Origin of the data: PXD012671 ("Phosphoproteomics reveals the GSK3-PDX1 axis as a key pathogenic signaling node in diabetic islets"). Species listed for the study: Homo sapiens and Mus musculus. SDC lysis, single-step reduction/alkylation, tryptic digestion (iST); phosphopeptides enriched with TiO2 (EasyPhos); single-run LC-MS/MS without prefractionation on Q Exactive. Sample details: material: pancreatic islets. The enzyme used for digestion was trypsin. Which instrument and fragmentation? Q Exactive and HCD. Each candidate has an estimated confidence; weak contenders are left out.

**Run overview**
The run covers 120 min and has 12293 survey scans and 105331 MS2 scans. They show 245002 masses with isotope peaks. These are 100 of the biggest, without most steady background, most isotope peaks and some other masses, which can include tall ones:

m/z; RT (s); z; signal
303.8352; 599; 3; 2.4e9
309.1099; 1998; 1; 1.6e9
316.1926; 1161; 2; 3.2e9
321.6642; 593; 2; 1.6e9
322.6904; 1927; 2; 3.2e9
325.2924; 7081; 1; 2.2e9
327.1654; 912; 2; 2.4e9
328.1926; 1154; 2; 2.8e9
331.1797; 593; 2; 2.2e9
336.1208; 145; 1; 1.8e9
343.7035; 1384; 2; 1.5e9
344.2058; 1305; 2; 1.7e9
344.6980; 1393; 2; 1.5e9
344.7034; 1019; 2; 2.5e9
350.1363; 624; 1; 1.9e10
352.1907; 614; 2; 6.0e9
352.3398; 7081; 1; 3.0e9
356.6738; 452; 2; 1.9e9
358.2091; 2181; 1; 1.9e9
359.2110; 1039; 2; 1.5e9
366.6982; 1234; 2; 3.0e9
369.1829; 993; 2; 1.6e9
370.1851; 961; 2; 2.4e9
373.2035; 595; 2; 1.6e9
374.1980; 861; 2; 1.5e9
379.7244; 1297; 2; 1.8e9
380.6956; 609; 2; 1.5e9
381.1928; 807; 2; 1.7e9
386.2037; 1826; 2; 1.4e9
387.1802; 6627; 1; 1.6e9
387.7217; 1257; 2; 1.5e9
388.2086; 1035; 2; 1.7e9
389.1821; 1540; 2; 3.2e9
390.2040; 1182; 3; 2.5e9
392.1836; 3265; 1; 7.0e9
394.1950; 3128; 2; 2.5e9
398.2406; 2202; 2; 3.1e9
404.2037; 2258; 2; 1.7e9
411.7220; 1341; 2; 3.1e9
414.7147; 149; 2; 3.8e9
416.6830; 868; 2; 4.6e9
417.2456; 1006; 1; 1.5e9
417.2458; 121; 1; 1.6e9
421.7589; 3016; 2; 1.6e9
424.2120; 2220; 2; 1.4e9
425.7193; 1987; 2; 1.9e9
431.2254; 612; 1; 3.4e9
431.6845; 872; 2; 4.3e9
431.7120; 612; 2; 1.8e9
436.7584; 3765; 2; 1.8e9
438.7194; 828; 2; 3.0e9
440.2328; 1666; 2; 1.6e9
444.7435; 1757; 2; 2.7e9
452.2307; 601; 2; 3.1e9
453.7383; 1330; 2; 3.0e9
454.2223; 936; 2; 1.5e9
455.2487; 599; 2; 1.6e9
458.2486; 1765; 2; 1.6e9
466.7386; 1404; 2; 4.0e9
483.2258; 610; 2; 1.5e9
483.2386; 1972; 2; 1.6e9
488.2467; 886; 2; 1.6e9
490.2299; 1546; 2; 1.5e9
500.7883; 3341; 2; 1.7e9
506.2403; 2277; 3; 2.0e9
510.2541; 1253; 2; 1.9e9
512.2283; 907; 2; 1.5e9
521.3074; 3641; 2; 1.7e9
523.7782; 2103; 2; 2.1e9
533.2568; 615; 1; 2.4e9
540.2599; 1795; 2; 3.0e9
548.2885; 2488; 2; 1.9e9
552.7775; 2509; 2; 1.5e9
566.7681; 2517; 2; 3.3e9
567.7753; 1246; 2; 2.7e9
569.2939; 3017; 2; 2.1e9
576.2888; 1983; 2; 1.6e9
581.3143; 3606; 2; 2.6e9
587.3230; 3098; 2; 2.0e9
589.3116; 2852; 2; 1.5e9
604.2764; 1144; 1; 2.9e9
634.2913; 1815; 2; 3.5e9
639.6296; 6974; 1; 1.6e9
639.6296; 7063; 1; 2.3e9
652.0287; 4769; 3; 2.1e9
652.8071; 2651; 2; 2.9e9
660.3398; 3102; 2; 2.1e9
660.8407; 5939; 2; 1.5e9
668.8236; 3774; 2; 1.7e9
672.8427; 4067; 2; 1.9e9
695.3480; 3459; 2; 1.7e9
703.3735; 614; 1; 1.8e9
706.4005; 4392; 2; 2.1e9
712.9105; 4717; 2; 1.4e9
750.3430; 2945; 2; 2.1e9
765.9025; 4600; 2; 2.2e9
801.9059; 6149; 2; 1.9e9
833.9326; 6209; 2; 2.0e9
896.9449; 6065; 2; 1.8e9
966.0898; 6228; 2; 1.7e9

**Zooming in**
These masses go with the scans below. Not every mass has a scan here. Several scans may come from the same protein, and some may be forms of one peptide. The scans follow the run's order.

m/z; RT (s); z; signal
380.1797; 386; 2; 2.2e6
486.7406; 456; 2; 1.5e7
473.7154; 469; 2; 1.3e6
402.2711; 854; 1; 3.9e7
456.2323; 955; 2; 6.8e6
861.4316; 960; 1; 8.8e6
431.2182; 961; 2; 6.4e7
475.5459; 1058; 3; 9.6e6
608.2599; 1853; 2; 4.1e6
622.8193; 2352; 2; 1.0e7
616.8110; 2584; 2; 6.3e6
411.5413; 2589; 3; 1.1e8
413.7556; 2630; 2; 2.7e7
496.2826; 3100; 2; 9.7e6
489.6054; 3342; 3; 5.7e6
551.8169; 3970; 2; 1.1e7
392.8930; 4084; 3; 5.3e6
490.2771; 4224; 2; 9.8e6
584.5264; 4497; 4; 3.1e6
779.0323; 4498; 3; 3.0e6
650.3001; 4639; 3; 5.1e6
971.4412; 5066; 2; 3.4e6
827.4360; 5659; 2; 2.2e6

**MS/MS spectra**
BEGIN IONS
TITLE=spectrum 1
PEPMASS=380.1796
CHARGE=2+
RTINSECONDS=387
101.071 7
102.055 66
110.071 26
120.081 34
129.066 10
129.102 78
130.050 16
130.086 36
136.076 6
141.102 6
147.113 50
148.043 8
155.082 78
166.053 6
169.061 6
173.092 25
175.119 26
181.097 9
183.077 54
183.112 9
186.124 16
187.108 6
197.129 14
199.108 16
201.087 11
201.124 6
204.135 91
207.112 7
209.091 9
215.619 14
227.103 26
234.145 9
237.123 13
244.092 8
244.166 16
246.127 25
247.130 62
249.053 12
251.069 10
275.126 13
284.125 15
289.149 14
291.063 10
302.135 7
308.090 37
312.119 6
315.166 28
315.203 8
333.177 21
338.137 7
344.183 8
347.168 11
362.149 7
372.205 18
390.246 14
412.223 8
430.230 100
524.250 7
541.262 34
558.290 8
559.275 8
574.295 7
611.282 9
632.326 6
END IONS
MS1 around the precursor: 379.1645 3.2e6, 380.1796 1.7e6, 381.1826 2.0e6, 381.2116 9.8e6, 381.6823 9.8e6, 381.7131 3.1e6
Fragment annotation:
147.113  y1 +K
204.135  y2 +G
333.177  y3 +E
430.230  y4 +P
215.619  y4²⁺
559.275  y5 +E
201.087  b2 +EA
129.102  y1-H2O
130.086  y1-NH3
186.124  y2-H2O
187.108  y2-NH3
315.166  y3-H2O
412.223  y4-H2O
541.262  y5-H2O
183.077  b2-H2O
312.119  b3-H2O
102.055  a1
173.092  a2
302.135  a3
199.108  int(EP-CO)
209.091  int(EP-H2O)
227.103  int(EP)
284.125  int(PEG)
Candidate sequences:
1. EAEPEGK: very strong, 98%

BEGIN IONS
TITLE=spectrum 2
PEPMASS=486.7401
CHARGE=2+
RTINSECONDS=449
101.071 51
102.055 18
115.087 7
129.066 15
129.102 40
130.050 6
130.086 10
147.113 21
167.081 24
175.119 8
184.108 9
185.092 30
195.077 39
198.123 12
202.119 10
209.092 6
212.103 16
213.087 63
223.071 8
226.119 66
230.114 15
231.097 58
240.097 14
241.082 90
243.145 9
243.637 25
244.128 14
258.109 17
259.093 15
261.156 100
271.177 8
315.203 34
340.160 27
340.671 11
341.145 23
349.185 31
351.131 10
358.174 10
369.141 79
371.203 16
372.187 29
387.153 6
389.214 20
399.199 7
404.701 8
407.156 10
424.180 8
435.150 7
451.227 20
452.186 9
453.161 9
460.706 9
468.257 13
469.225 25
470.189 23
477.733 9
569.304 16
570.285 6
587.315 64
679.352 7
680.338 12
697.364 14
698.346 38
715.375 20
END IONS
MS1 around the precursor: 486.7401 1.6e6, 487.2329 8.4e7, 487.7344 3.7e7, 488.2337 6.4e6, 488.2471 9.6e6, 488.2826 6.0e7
Fragment annotation: no ion series assigned
Candidate sequences: unknown

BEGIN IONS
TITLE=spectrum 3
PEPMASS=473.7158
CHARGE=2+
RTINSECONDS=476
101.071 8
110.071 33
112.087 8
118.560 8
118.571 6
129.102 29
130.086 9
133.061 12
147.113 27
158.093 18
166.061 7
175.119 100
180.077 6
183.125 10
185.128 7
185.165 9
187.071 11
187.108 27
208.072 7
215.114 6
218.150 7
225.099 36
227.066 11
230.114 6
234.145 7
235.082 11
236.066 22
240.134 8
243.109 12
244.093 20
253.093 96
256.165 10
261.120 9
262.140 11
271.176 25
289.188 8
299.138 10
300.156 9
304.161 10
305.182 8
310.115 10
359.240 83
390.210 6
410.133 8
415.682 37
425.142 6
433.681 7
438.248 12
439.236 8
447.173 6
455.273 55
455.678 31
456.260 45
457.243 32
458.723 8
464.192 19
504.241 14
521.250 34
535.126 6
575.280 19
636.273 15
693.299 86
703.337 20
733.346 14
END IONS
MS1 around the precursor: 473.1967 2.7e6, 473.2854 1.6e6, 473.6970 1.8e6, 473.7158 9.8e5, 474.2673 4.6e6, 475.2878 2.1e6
Fragment annotation:
175.119  y1 +R
304.161  y2 +E
504.241  y4 +AE
575.280  y5 +A
703.337  y6 +Q
244.093  b2 +DQ
158.093  y1-NH3
227.066  b2-NH3
101.071  imm(Q)
112.087  imm(R-NH3)
Candidate sequences:
1. DQQAAEER: very strong, 98%
Probably co-isolated: DHGDMTNR (2+, m/z 473.20): b2 253.093, b3 310.115, y3 390.210, b4 425.142, y4 521.250, y5 636.273, y6 693.299

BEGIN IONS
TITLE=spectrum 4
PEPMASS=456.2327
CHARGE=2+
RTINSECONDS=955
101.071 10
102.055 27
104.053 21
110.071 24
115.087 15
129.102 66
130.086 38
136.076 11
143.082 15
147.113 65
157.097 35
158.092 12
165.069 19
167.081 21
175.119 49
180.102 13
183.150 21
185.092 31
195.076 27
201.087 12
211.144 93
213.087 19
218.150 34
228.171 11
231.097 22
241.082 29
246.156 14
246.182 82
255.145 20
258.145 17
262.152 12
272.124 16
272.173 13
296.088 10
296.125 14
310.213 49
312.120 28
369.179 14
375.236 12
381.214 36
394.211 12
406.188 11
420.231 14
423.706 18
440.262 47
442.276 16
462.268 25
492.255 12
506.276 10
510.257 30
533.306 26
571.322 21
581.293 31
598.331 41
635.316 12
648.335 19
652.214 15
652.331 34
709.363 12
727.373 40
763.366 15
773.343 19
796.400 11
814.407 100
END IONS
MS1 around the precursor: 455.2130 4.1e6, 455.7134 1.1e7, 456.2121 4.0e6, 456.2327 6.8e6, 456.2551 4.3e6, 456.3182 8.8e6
Fragment annotation:
175.119  y1 +R
272.173  y2 +P
440.262  y4 +PA
598.331  y6 +GT
727.373  y7 +E
814.407  y8 +S
185.092  b2 +PS
158.092  y1-NH3
255.145  y2-NH3
262.152  y5-H2O²⁺
709.363  y7-H2O
796.400  y8-H2O
167.081  b2-H2O
296.125  b3-H2O
157.097  a2
102.055  imm(E)
Candidate sequences:
1. PSEGTPAPR: very strong, 99%

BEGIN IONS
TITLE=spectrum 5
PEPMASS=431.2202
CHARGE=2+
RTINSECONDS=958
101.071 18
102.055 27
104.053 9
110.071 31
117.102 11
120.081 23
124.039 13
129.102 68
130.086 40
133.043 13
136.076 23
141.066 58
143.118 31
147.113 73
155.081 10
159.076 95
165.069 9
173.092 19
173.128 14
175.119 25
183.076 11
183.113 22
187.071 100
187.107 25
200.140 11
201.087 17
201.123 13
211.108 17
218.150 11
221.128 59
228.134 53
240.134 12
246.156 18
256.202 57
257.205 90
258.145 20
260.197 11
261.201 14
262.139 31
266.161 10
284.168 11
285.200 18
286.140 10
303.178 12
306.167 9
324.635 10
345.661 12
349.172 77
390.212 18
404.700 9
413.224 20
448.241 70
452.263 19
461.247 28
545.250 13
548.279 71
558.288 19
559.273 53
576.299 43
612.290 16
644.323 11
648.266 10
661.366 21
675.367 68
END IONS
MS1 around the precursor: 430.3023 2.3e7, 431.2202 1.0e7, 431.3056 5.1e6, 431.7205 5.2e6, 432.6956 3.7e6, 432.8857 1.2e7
Fragment annotation:
147.113  y1 +K
262.139  y2 +D
349.172  y3 +S
448.241  y4 +V
576.299  y5 +Q
675.367  y6 +V
187.071  b2 +GE
286.140  b3 +V
129.102  y1-H2O
130.086  y1-NH3
558.288  y5-H2O
559.273  y5-NH3
159.076  a2
258.145  a3
101.071  imm(Q)
102.055  imm(E)
Candidate sequences:
1. GEVQVSDK: very strong, 99%

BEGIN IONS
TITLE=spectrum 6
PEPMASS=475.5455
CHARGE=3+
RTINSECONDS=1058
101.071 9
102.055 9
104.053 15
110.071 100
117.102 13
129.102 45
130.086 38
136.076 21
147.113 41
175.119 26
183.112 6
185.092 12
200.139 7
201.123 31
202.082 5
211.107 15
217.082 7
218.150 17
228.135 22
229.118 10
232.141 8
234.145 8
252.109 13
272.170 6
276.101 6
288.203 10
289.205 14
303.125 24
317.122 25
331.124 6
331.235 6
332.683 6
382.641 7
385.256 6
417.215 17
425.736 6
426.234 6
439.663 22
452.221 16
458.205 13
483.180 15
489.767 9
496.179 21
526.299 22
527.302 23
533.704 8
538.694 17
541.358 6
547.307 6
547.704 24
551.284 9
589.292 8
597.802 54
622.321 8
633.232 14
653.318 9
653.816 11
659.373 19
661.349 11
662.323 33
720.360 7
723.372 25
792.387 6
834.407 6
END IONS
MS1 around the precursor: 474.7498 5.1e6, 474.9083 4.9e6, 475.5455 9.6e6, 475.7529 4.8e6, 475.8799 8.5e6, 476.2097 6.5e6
Fragment annotation:
147.113  y1 +K
218.150  y2 +A
331.235  y3 +L
547.307  y5 +SE
661.349  y6 +N
792.387  y7 +M
252.109  b2 +HN
496.179  b4 +ED
633.232  b5 +H
317.122  b5²⁺
382.641  b6²⁺ +M
439.663  b7²⁺ +N
483.180  b8²⁺ +S
547.704  b9²⁺ +E
129.102  y1-H2O
130.086  y1-NH3
200.139  y2-H2O
201.123  y2-NH3
538.694  b9-H2O²⁺
202.082  int(NS)
217.082  int(SE)
331.124  int(NSE)
102.055  imm(E)
104.053  imm(M)
110.071  imm(H)
Candidate sequences:
1. HNEDHMNSELAK: very strong, 99%

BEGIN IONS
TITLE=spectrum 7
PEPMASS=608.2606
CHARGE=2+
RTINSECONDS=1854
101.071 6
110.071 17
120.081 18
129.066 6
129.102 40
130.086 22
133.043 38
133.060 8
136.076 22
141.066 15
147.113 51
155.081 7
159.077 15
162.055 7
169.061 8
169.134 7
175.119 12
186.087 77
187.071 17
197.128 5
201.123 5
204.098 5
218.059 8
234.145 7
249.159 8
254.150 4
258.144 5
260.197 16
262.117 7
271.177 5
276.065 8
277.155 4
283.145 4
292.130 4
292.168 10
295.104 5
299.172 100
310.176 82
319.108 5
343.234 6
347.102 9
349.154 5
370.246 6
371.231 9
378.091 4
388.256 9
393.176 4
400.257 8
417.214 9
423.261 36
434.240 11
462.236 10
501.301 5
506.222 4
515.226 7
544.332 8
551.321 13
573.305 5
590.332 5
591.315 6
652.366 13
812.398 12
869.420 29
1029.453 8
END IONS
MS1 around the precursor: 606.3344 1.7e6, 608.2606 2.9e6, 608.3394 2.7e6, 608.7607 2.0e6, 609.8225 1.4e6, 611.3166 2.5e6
Fragment annotation:
147.113  y1 +K
260.197  y2 +L
388.256  y3 +Q
551.321  y4 +Y
652.366  y5 +T
812.398  y6 +C[Carbamidomethyl]
869.420  y7 +G
1029.453  y8 +C[Carbamidomethyl]
515.226  y8²⁺
187.071  b2 +AD
347.102  b3 +C[Carbamidomethyl]
129.102  y1-H2O
130.086  y1-NH3
370.246  y3-H2O
371.231  y3-NH3
506.222  y8-H2O²⁺
169.061  b2-H2O
159.077  a2
319.108  a3
378.091  int(C[Carbamidomethyl]GC[Carbamidomethyl])
393.176  int(TYQ)
101.071  imm(Q)
133.043  imm(C(cam))
136.076  imm(Y)
Candidate sequences:
1. ADC[Carbamidomethyl]GC[Carbamidomethyl]TYQLK: very strong, 99%

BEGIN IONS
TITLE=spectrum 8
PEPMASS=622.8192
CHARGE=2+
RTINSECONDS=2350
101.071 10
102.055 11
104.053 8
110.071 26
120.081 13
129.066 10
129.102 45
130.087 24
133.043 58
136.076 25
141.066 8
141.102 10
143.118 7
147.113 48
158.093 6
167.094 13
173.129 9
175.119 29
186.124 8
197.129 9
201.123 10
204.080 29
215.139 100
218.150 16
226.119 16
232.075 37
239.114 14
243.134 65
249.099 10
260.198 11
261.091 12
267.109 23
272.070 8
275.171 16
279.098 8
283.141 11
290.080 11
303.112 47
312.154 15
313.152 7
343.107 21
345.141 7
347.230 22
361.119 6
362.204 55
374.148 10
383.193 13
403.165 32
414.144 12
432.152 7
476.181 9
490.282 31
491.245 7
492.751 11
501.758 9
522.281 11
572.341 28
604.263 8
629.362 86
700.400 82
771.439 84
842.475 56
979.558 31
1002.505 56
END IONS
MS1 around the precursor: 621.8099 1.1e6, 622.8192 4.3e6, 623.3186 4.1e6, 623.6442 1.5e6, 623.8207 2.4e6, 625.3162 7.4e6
Fragment annotation:
147.113  y1 +K
260.198  y2 +L
347.230  y3 +S
572.341  y5 +PQ
629.362  y6 +G
700.400  y7 +A
771.439  y8 +A
842.475  y9 +A
1002.505  y10 +C[Carbamidomethyl]
501.758  y10²⁺
243.134  b2 +LE
403.165  b3 +C[Carbamidomethyl]
129.102  y1-H2O
130.087  y1-NH3
492.751  y10-H2O²⁺
215.139  a2
129.066  int(AG)
173.129  int(SL-CO)
201.123  int(SL)
204.080  int(C[Carbamidomethyl]A-CO)
226.119  int(PQ)
232.075  int(C[Carbamidomethyl]A)
272.070  int(EC[Carbamidomethyl]-H2O)
283.141  int(GPQ)
290.080  int(EC[Carbamidomethyl])
303.112  int(C[Carbamidomethyl]AA)
313.152  int(PQS)
343.107  int(EC[Carbamidomethyl]A-H2O)
361.119  int(EC[Carbamidomethyl]A)
374.148  int(C[Carbamidomethyl]AAA)
432.152  int(EC[Carbamidomethyl]AA)
101.071  imm(Q)
102.055  imm(E)
133.043  imm(C(cam))
Candidate sequences:
1. LEC[Carbamidomethyl]AAAGPQSLK: very strong, 99%

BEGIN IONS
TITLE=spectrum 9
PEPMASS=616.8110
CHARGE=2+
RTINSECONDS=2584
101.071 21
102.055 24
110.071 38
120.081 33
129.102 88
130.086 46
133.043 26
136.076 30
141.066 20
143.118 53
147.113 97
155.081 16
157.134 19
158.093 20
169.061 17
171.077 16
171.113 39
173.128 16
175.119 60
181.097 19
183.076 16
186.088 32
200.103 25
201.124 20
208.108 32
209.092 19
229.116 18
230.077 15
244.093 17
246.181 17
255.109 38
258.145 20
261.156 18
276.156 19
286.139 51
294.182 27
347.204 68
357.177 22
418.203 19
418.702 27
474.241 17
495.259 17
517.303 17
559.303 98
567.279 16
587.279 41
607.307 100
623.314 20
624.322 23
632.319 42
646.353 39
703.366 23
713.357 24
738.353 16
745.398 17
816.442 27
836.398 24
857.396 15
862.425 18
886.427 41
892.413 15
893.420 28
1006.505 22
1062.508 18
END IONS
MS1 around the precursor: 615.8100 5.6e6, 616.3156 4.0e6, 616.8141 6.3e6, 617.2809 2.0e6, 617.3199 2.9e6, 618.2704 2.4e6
Fragment annotation:
147.113  y1 +K
261.156  y2 +N
495.259  y4 +YA
632.319  y5 +H
745.398  y6 +L
816.442  y7 +A
474.241  y8²⁺ +M
1062.508  y9 +D
567.279  y10²⁺ +A
171.113  b2 +VA
286.139  b3 +D
738.353  b7
129.102  y1-H2O
130.086  y1-NH3
143.118  a2
258.145  a3
110.071  imm(H)
136.076  imm(Y)
Candidate sequences:
1. VADMALHYANK: very strong, 99%

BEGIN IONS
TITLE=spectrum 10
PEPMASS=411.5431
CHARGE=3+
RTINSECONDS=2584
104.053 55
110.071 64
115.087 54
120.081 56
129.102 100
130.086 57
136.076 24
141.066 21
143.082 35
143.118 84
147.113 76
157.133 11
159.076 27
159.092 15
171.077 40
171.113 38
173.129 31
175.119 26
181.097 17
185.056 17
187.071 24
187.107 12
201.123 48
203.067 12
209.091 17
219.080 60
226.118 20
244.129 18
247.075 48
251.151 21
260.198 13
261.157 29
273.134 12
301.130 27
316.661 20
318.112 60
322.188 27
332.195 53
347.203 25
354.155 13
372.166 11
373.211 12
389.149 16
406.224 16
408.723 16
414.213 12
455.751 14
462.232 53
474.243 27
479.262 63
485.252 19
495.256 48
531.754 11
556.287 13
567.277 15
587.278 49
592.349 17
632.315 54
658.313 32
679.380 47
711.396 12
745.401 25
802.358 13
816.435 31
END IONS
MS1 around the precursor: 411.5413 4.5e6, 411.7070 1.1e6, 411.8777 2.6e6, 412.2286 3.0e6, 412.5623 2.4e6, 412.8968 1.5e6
The same neutral mass as scan 9, in a different charge state and at about the same time. Shared peaks include that scan's y1, y2, y4, y5, y6, y7, y8²⁺ and y10²⁺.
Fragment annotation:
147.113  y1 +K
261.157  y2 +N
332.195  y3 +A
495.256  y4 +Y
632.315  y5 +H
316.661  y5²⁺
745.401  y6 +L
816.435  y7 +A
408.723  y7²⁺
474.243  y8²⁺ +M
531.754  y9²⁺ +D
567.277  y10²⁺ +A
171.113  b2 +VA
129.102  y1-H2O
130.086  y1-NH3
244.129  y2-NH3
143.118  a2
318.112  int(ADM)
322.188  int(ALH)
372.166  int(HYA)
389.149  int(ADMA)
414.213  int(LHY)
485.252  int(ALHY)
104.053  imm(M)
110.071  imm(H)
136.076  imm(Y)
Candidate sequences:
1. VADMALHYANK: very strong, 99%

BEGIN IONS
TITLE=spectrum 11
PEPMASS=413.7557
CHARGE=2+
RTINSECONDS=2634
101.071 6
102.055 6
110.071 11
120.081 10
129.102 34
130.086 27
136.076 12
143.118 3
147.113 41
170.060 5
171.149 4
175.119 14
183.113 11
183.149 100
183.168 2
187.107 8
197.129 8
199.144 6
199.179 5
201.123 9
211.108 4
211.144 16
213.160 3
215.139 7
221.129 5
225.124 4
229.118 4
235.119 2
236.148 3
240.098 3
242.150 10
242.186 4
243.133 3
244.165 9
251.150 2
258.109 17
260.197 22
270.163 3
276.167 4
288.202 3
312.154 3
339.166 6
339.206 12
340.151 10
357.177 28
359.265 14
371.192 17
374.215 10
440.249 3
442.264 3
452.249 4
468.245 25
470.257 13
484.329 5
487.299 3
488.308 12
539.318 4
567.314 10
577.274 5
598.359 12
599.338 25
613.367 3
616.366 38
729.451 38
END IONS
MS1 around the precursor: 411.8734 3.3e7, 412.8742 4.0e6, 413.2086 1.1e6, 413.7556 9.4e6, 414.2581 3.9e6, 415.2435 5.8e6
Fragment annotation:
147.113  y1 +K
260.197  y2 +L
359.265  y3 +V
488.308  y4 +E
616.366  y5 +Q
729.451  y6 +I
211.144  b2 +PI
339.206  b3 +Q
468.245  b4 +E
567.314  b5 +V
129.102  y1-H2O
130.086  y1-NH3
242.186  y2-H2O
236.148  y4-NH3²⁺
598.359  y5-H2O
599.338  y5-NH3
183.149  a2
440.249  a4
539.318  a5
201.123  int(EV-CO)
211.108  int(EV-H2O)
213.160  int(VL)
229.118  int(EV)
240.098  int(QE-H2O)
242.150  int(IQ)
258.109  int(QE)
339.166  int(QEV-H2O)
357.177  int(QEV)
371.192  int(IQE)
101.071  imm(Q)
102.055  imm(E)
Candidate sequences:
1. PIQEVLK: strong, 90%

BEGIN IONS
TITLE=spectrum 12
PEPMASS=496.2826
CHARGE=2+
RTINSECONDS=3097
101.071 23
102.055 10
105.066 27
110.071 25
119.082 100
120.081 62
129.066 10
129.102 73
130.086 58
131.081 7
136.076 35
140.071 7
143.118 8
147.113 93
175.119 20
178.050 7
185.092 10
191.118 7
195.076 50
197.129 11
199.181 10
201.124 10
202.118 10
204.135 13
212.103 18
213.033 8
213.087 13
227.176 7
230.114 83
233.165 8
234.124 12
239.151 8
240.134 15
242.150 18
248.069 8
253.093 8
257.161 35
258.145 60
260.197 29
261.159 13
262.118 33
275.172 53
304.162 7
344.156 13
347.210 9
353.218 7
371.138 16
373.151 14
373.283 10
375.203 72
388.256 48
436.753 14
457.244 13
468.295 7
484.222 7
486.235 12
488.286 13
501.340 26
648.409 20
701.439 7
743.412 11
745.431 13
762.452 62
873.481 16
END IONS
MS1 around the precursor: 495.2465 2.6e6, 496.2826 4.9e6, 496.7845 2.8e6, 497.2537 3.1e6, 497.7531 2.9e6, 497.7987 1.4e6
Fragment annotation:
147.113  y1 +K
275.172  y2 +Q
388.256  y3 +I
501.340  y4 +L
648.409  y5 +F
762.452  y6 +N
230.114  b2 +TQ
344.156  b3 +N
129.102  y1-H2O
130.086  y1-NH3
257.161  y2-H2O
258.145  y2-NH3
745.431  y6-NH3
873.481  y7-NH3
212.103  b2-H2O
213.087  b2-NH3
202.118  a2
199.181  int(LI-CO)
227.176  int(LI)
233.165  int(FL-CO)
234.124  int(NF-CO)
242.150  int(IQ)
261.159  int(FL)
262.118  int(NF)
375.203  int(NFL)
488.286  int(NFLI)
101.071  imm(Q)
120.081  imm(F)
Candidate sequences:
1. TQNFLIQK: very strong, 99%

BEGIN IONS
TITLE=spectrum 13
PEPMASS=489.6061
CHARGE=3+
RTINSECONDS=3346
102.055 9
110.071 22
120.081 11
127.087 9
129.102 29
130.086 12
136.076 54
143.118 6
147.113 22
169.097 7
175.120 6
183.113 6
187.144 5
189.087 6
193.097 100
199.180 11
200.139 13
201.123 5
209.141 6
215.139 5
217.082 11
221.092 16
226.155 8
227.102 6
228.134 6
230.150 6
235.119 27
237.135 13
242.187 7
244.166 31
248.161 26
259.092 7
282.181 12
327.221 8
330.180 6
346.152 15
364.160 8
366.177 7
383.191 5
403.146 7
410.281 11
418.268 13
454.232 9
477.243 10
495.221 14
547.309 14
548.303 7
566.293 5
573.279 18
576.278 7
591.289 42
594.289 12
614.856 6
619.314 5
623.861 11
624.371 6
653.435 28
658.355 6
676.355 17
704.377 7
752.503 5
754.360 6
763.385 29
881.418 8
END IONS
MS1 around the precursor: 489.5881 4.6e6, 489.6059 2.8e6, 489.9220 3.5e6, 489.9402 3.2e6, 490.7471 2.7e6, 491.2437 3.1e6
Fragment annotation: no ion series assigned
Candidate sequences: unassigned
Part of the spectrum fits: HPELNISEEGITK (3+, m/z 489.59): y1 147.113, b2 235.119, y2 248.161, b3 364.160, y4 418.268, b4 477.243, y5 547.309, b5 591.289, y6 676.355, b6 704.377, y7 763.385

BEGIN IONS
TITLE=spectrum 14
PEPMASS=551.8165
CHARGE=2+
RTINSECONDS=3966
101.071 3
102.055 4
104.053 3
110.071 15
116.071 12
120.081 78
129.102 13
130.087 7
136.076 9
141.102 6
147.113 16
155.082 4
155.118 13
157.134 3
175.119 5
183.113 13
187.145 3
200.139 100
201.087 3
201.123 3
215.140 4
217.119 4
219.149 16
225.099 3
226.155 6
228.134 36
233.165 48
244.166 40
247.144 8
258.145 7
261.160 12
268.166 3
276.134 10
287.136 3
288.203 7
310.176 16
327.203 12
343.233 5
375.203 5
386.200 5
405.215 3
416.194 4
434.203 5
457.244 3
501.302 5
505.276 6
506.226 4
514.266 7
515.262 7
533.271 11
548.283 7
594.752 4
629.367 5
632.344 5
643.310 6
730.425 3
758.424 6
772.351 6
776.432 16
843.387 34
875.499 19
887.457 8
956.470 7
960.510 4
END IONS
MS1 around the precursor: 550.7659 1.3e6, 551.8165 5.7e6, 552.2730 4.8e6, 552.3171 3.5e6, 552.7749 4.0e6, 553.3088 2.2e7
Fragment annotation:
147.113  y1 +K
244.166  y2 +P
343.233  y3 +V
501.302  y5 +SA
629.367  y6 +Q
776.432  y7 +F
875.499  y8 +V
228.134  b2 +NI
327.203  b3 +V
129.102  y1-H2O
130.087  y1-NH3
226.155  y2-H2O
758.424  y7-H2O
310.176  b3-NH3
457.244  b4-NH3
200.139  a2
219.149  int(VF-CO)
247.144  int(VF)
258.145  int(SAV)
268.166  int(AVP)
276.134  int(FQ)
287.136  int(QSA)
375.203  int(VFQ)
434.203  int(FQSA)
101.071  imm(Q)
120.081  imm(F)
Candidate sequences:
1. NIVFQSAVPK: very strong, 99%

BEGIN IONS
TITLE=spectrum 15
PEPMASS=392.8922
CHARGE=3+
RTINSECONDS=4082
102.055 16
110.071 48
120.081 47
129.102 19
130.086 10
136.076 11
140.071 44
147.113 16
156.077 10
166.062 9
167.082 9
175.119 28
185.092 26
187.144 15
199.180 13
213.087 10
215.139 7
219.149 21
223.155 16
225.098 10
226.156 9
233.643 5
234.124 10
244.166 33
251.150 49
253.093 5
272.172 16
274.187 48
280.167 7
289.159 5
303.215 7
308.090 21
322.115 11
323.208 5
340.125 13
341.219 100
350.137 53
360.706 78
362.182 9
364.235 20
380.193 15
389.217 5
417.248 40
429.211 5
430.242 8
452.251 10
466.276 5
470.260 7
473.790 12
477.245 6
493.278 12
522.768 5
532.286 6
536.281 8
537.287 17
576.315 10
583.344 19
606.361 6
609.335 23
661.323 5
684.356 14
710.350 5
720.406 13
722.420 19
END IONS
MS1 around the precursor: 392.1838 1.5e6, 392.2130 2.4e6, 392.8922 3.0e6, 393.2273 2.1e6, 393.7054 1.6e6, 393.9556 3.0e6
Fragment annotation:
147.113  y1 +K
244.166  y2 +P
341.219  y3 +P
470.260  y4 +E
583.344  y5 +L
720.406  y6 +H
360.706  y6²⁺
417.248  y7²⁺ +L
473.790  y8²⁺ +L
129.102  y1-H2O
130.086  y1-NH3
226.156  y2-H2O
323.208  y3-H2O
452.251  y4-H2O
213.087  b2-H2O
576.315  b5-H2O
102.055  a1
362.182  int(HLE-H2O)
364.235  int(LLH)
380.193  int(HLE)
477.245  int(HLEP)
493.278  int(LHLE)
110.071  imm(H)
Candidate sequences:
1. ETLLHLEPPK: very strong, 99%

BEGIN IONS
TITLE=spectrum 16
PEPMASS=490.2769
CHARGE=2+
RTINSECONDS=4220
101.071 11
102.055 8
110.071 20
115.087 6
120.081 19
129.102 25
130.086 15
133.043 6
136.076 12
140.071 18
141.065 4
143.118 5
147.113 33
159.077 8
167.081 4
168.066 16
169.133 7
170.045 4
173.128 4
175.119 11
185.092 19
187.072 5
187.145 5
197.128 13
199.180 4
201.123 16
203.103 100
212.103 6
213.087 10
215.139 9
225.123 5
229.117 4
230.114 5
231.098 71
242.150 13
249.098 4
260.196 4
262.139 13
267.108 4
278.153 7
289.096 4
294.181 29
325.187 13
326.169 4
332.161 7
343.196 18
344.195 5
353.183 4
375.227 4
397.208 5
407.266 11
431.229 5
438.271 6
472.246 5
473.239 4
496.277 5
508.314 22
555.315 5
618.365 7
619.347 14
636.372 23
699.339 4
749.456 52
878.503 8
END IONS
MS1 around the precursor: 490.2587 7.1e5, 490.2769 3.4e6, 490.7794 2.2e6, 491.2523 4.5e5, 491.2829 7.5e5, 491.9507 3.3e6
Fragment annotation:
147.113  y1 +K
294.181  y2 +F
407.266  y3 +L
508.314  y4 +T
636.372  y5 +Q
749.456  y6 +I
878.503  y7 +E
231.098  b2 +TE
472.246  b4 +IQ
129.102  y1-H2O
130.086  y1-NH3
618.365  y5-H2O
619.347  y5-NH3
213.087  b2-H2O
326.169  b3-H2O
203.103  a2
187.145  int(TL-CO)
197.128  int(TL-H2O)
212.103  int(QT-H2O)
215.139  int(TL)
230.114  int(QT)
242.150  int(IQ)
325.187  int(IQT-H2O)
343.196  int(IQT)
101.071  imm(Q)
102.055  imm(E)
120.081  imm(F)
Candidate sequences:
1. TEIQTLFK: moderate, 70%
2. TEIQTIFK: very weak, 30%

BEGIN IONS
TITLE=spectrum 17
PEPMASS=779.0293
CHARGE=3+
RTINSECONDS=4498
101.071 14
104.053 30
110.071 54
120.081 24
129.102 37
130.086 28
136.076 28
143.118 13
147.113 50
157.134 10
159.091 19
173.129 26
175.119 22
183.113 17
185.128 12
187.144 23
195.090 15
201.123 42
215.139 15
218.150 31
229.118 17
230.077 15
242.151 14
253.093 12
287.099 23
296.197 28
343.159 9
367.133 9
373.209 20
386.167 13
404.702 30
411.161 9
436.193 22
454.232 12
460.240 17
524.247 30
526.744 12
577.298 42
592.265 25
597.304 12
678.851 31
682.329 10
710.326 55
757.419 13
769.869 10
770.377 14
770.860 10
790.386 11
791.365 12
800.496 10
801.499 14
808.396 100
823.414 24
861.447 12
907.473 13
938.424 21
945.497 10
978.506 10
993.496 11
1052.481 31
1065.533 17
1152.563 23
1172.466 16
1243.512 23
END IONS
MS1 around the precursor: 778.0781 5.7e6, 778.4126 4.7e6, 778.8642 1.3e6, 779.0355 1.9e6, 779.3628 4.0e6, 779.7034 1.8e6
Fragment annotation:
147.113  y1 +K
373.209  y3 +PE
460.240  y4 +S
597.304  y5 +H
808.396  y7 +PN
404.702  y7²⁺
907.473  y8 +V
454.232  y8²⁺
978.506  y9 +A
1065.533  y10 +S
1152.563  y11 +S
195.090  b2 +HG
411.161  b4 +TD
524.247  b5 +L
710.326  b6 +W
823.414  b7 +I
1052.481  b9 +DN
526.744  b9²⁺
592.265  b10²⁺ +M
129.102  y1-H2O
130.086  y1-NH3
790.386  y7-H2O
791.365  y7-NH3
682.329  a6
201.123  int(DL-CO)
229.118  int(DL)
230.077  int(DN)
343.159  int(IDN)
436.193  int(PNHS)
104.053  imm(M)
110.071  imm(H)
159.091  imm(W)
Candidate sequences:
1. HGTDLWIDNMSSAVPNHSPEK: very strong, 99%

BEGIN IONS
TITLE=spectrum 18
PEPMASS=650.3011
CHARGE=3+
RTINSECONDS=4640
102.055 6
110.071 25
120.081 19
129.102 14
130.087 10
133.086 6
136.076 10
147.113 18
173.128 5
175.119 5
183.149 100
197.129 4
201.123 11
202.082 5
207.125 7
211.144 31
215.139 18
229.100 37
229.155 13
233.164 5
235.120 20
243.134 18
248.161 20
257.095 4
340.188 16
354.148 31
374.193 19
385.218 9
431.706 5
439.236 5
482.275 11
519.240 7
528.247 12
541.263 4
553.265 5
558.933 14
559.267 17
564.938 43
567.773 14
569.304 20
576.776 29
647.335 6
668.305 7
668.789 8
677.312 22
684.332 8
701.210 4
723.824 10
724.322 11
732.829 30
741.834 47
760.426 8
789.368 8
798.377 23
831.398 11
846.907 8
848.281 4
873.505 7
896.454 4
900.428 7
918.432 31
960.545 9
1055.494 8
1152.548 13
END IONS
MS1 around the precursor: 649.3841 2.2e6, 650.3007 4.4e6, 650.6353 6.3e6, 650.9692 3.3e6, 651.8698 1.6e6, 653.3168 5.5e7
Fragment annotation:
147.113  y1 +K
248.161  y2 +T
385.218  y3 +H
482.275  y4 +P
569.304  y5 +S
684.332  y6 +D
831.398  y7 +F
918.432  y8 +S
1055.494  y9 +H
528.247  y9²⁺
1152.548  y10 +P
576.776  y10²⁺
677.312  y12²⁺ +SN
741.834  y13²⁺ +E
798.377  y14²⁺ +I
846.907  y15²⁺ +P
564.938  y15³⁺
257.095  b2 +C[Pyro-carbamidomethyl]L
354.148  b3 +P
129.102  y1-H2O
130.087  y1-NH3
900.428  y8-H2O
519.240  y9-H2O²⁺
567.773  y10-H2O²⁺
668.305  y12-H2O²⁺
732.829  y13-H2O²⁺
789.368  y14-H2O²⁺
229.100  a2
183.149  int(LP-CO)
202.082  int(SN)
207.125  int(PH-CO)
211.144  int(LP)
215.139  int(IE-CO)
235.120  int(PH)
243.134  int(IE)
340.188  int(PIE)
541.263  int(PIESN)
102.055  imm(E)
110.071  imm(H)
120.081  imm(F)
Candidate sequences:
1. C[Pyro-carbamidomethyl]LPIESNPHSFDSPHTK: moderate, 75%
2. other: very weak, 25%

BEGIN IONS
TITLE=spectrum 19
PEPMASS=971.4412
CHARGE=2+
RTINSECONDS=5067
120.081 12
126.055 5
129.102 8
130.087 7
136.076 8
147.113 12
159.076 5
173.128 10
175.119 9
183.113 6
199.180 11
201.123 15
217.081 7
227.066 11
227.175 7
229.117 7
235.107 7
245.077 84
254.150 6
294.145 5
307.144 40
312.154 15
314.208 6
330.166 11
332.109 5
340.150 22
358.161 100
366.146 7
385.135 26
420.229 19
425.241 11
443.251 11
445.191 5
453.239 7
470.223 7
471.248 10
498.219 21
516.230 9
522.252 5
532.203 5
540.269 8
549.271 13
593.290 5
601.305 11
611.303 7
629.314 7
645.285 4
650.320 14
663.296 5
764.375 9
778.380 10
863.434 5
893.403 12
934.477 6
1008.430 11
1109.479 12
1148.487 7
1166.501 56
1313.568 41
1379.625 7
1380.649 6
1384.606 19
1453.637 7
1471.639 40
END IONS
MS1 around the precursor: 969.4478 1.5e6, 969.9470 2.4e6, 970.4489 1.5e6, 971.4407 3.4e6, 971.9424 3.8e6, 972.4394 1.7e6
Fragment annotation:
147.113  y1 +K
307.144  y2 +C[Carbamidomethyl]
420.229  y3 +I
549.271  y4 +E
650.320  y5 +T
778.380  y6 +Q
893.403  y7 +D
1008.430  y8 +D
1109.479  y9 +T
1166.501  y10 +G
1313.568  y11 +F
1384.606  y12 +A
1471.639  y13 +S
245.077  b2 +ED
358.161  b3 +L
471.248  b4 +I
629.314  b6 +SA
129.102  y1-H2O
130.087  y1-NH3
1148.487  y10-H2O
1453.637  y13-H2O
227.066  b2-H2O
340.150  b3-H2O
453.239  b4-H2O
540.269  b5-H2O
611.303  b6-H2O
217.081  a2
330.166  a3
443.251  a4
159.076  int(SA)
173.128  int(IS-CO)
183.113  int(IS-H2O)
199.180  int(LI-CO)
201.123  int(IS)
227.175  int(LI)
229.117  int(DL)
314.208  int(LIS)
332.109  int(TDD)
120.081  imm(F)
Candidate sequences:
1. EDLISAFGTDDQTEIC[Carbamidomethyl]K: very strong, 99%

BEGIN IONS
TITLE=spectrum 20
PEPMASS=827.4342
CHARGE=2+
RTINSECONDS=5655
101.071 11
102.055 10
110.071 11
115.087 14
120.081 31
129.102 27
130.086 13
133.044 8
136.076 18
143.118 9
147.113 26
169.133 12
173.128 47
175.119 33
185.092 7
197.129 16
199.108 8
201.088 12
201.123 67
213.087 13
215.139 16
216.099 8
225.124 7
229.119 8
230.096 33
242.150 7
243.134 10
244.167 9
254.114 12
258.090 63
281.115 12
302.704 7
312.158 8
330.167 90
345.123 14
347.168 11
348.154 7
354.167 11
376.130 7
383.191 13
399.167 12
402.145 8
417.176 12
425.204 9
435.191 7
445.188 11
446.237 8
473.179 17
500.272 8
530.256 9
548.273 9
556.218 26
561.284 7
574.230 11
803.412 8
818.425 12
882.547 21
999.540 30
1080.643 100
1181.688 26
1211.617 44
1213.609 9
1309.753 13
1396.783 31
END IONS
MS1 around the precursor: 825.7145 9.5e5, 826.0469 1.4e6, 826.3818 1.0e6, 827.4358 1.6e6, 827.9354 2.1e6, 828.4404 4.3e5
Fragment annotation:
175.119  y1 +R
347.168  y3 +GD
446.237  y4 +V
882.547  y8
1080.643  y10 +PT
1181.688  y11 +T
1309.753  y13 +GA
1396.783  y14 +S
258.090  b2 +PC[Carbamidomethyl]
345.123  b3 +S
402.145  b4 +G
473.179  b5 +A
574.230  b6 +T
556.218  b6-H2O
230.096  a2
445.188  a5
818.425  parent-H2O²⁺
216.099  int(SGA)
376.130  int(C[Carbamidomethyl]SGA)
133.044  imm(C(cam))
Candidate sequences:
1. PC[Carbamidomethyl]SGATPTPLLLVGDR: very strong, 99%

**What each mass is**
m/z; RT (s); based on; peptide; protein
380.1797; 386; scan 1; EAEPEGK; MICALL1
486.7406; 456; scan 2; unlabelled; -
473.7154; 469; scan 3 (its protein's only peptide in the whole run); DQQAAEER; TBXAS1 (rests on one peptide)
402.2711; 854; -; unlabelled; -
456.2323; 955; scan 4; PSEGTPAPR; MICALL1
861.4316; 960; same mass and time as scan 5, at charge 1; GEVQVSDK; SBDS
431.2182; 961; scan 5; GEVQVSDK; SBDS
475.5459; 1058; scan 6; HNEDHMNSELAK; ASCC3
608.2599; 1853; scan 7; ADC[Carbamidomethyl]GC[Carbamidomethyl]TYQLK; FBXO6
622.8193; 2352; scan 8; LEC[Carbamidomethyl]AAAGPQSLK; FNDC3B
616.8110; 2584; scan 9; VADMALHYANK; CCT8
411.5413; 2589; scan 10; VADMALHYANK; CCT8
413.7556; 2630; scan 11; PIQEVLK; -
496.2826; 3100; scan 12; TQNFLIQK; BCL10
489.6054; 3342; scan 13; unlabelled; -
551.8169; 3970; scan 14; NIVFQSAVPK; GGA1
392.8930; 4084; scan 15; ETLLHLEPPK; HLA-E
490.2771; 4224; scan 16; TEIQTLFK (I or L uncertain); ARFGAP2
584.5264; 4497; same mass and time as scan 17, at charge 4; HGTDLWIDNMSSAVPNHSPEK; ARFGAP2
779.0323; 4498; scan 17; HGTDLWIDNMSSAVPNHSPEK; ARFGAP2
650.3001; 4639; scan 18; C[Pyro-carbamidomethyl]LPIESNPHSFDSPHTK (uncertain); ASCC3, if the peptide is right
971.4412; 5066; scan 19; EDLISAFGTDDQTEIC[Carbamidomethyl]K; SBDS
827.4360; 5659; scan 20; PC[Carbamidomethyl]SGATPTPLLLVGDR; MICALL1

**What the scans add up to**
- Scans 1, 4 and 20: 3 peptides of MICAL-like protein 1 (MICALL1, Q8N3F8). These scans cover residues 358-366, 596-611 and 828-834 of its 863 residues.
- Scans 5 and 19: 2 peptides of Ribosome maturation protein SBDS (SBDS, Q9Y3A5). These scans cover residues 69-85 and 91-98 of its 250 residues.
- Scans 16 and 17: 2 peptides of ADP-ribosylation factor GTPase-activating protein 2 (ARFGAP2, Q8N6H7). These scans cover residues 8-15 and 129-149 of its 521 residues.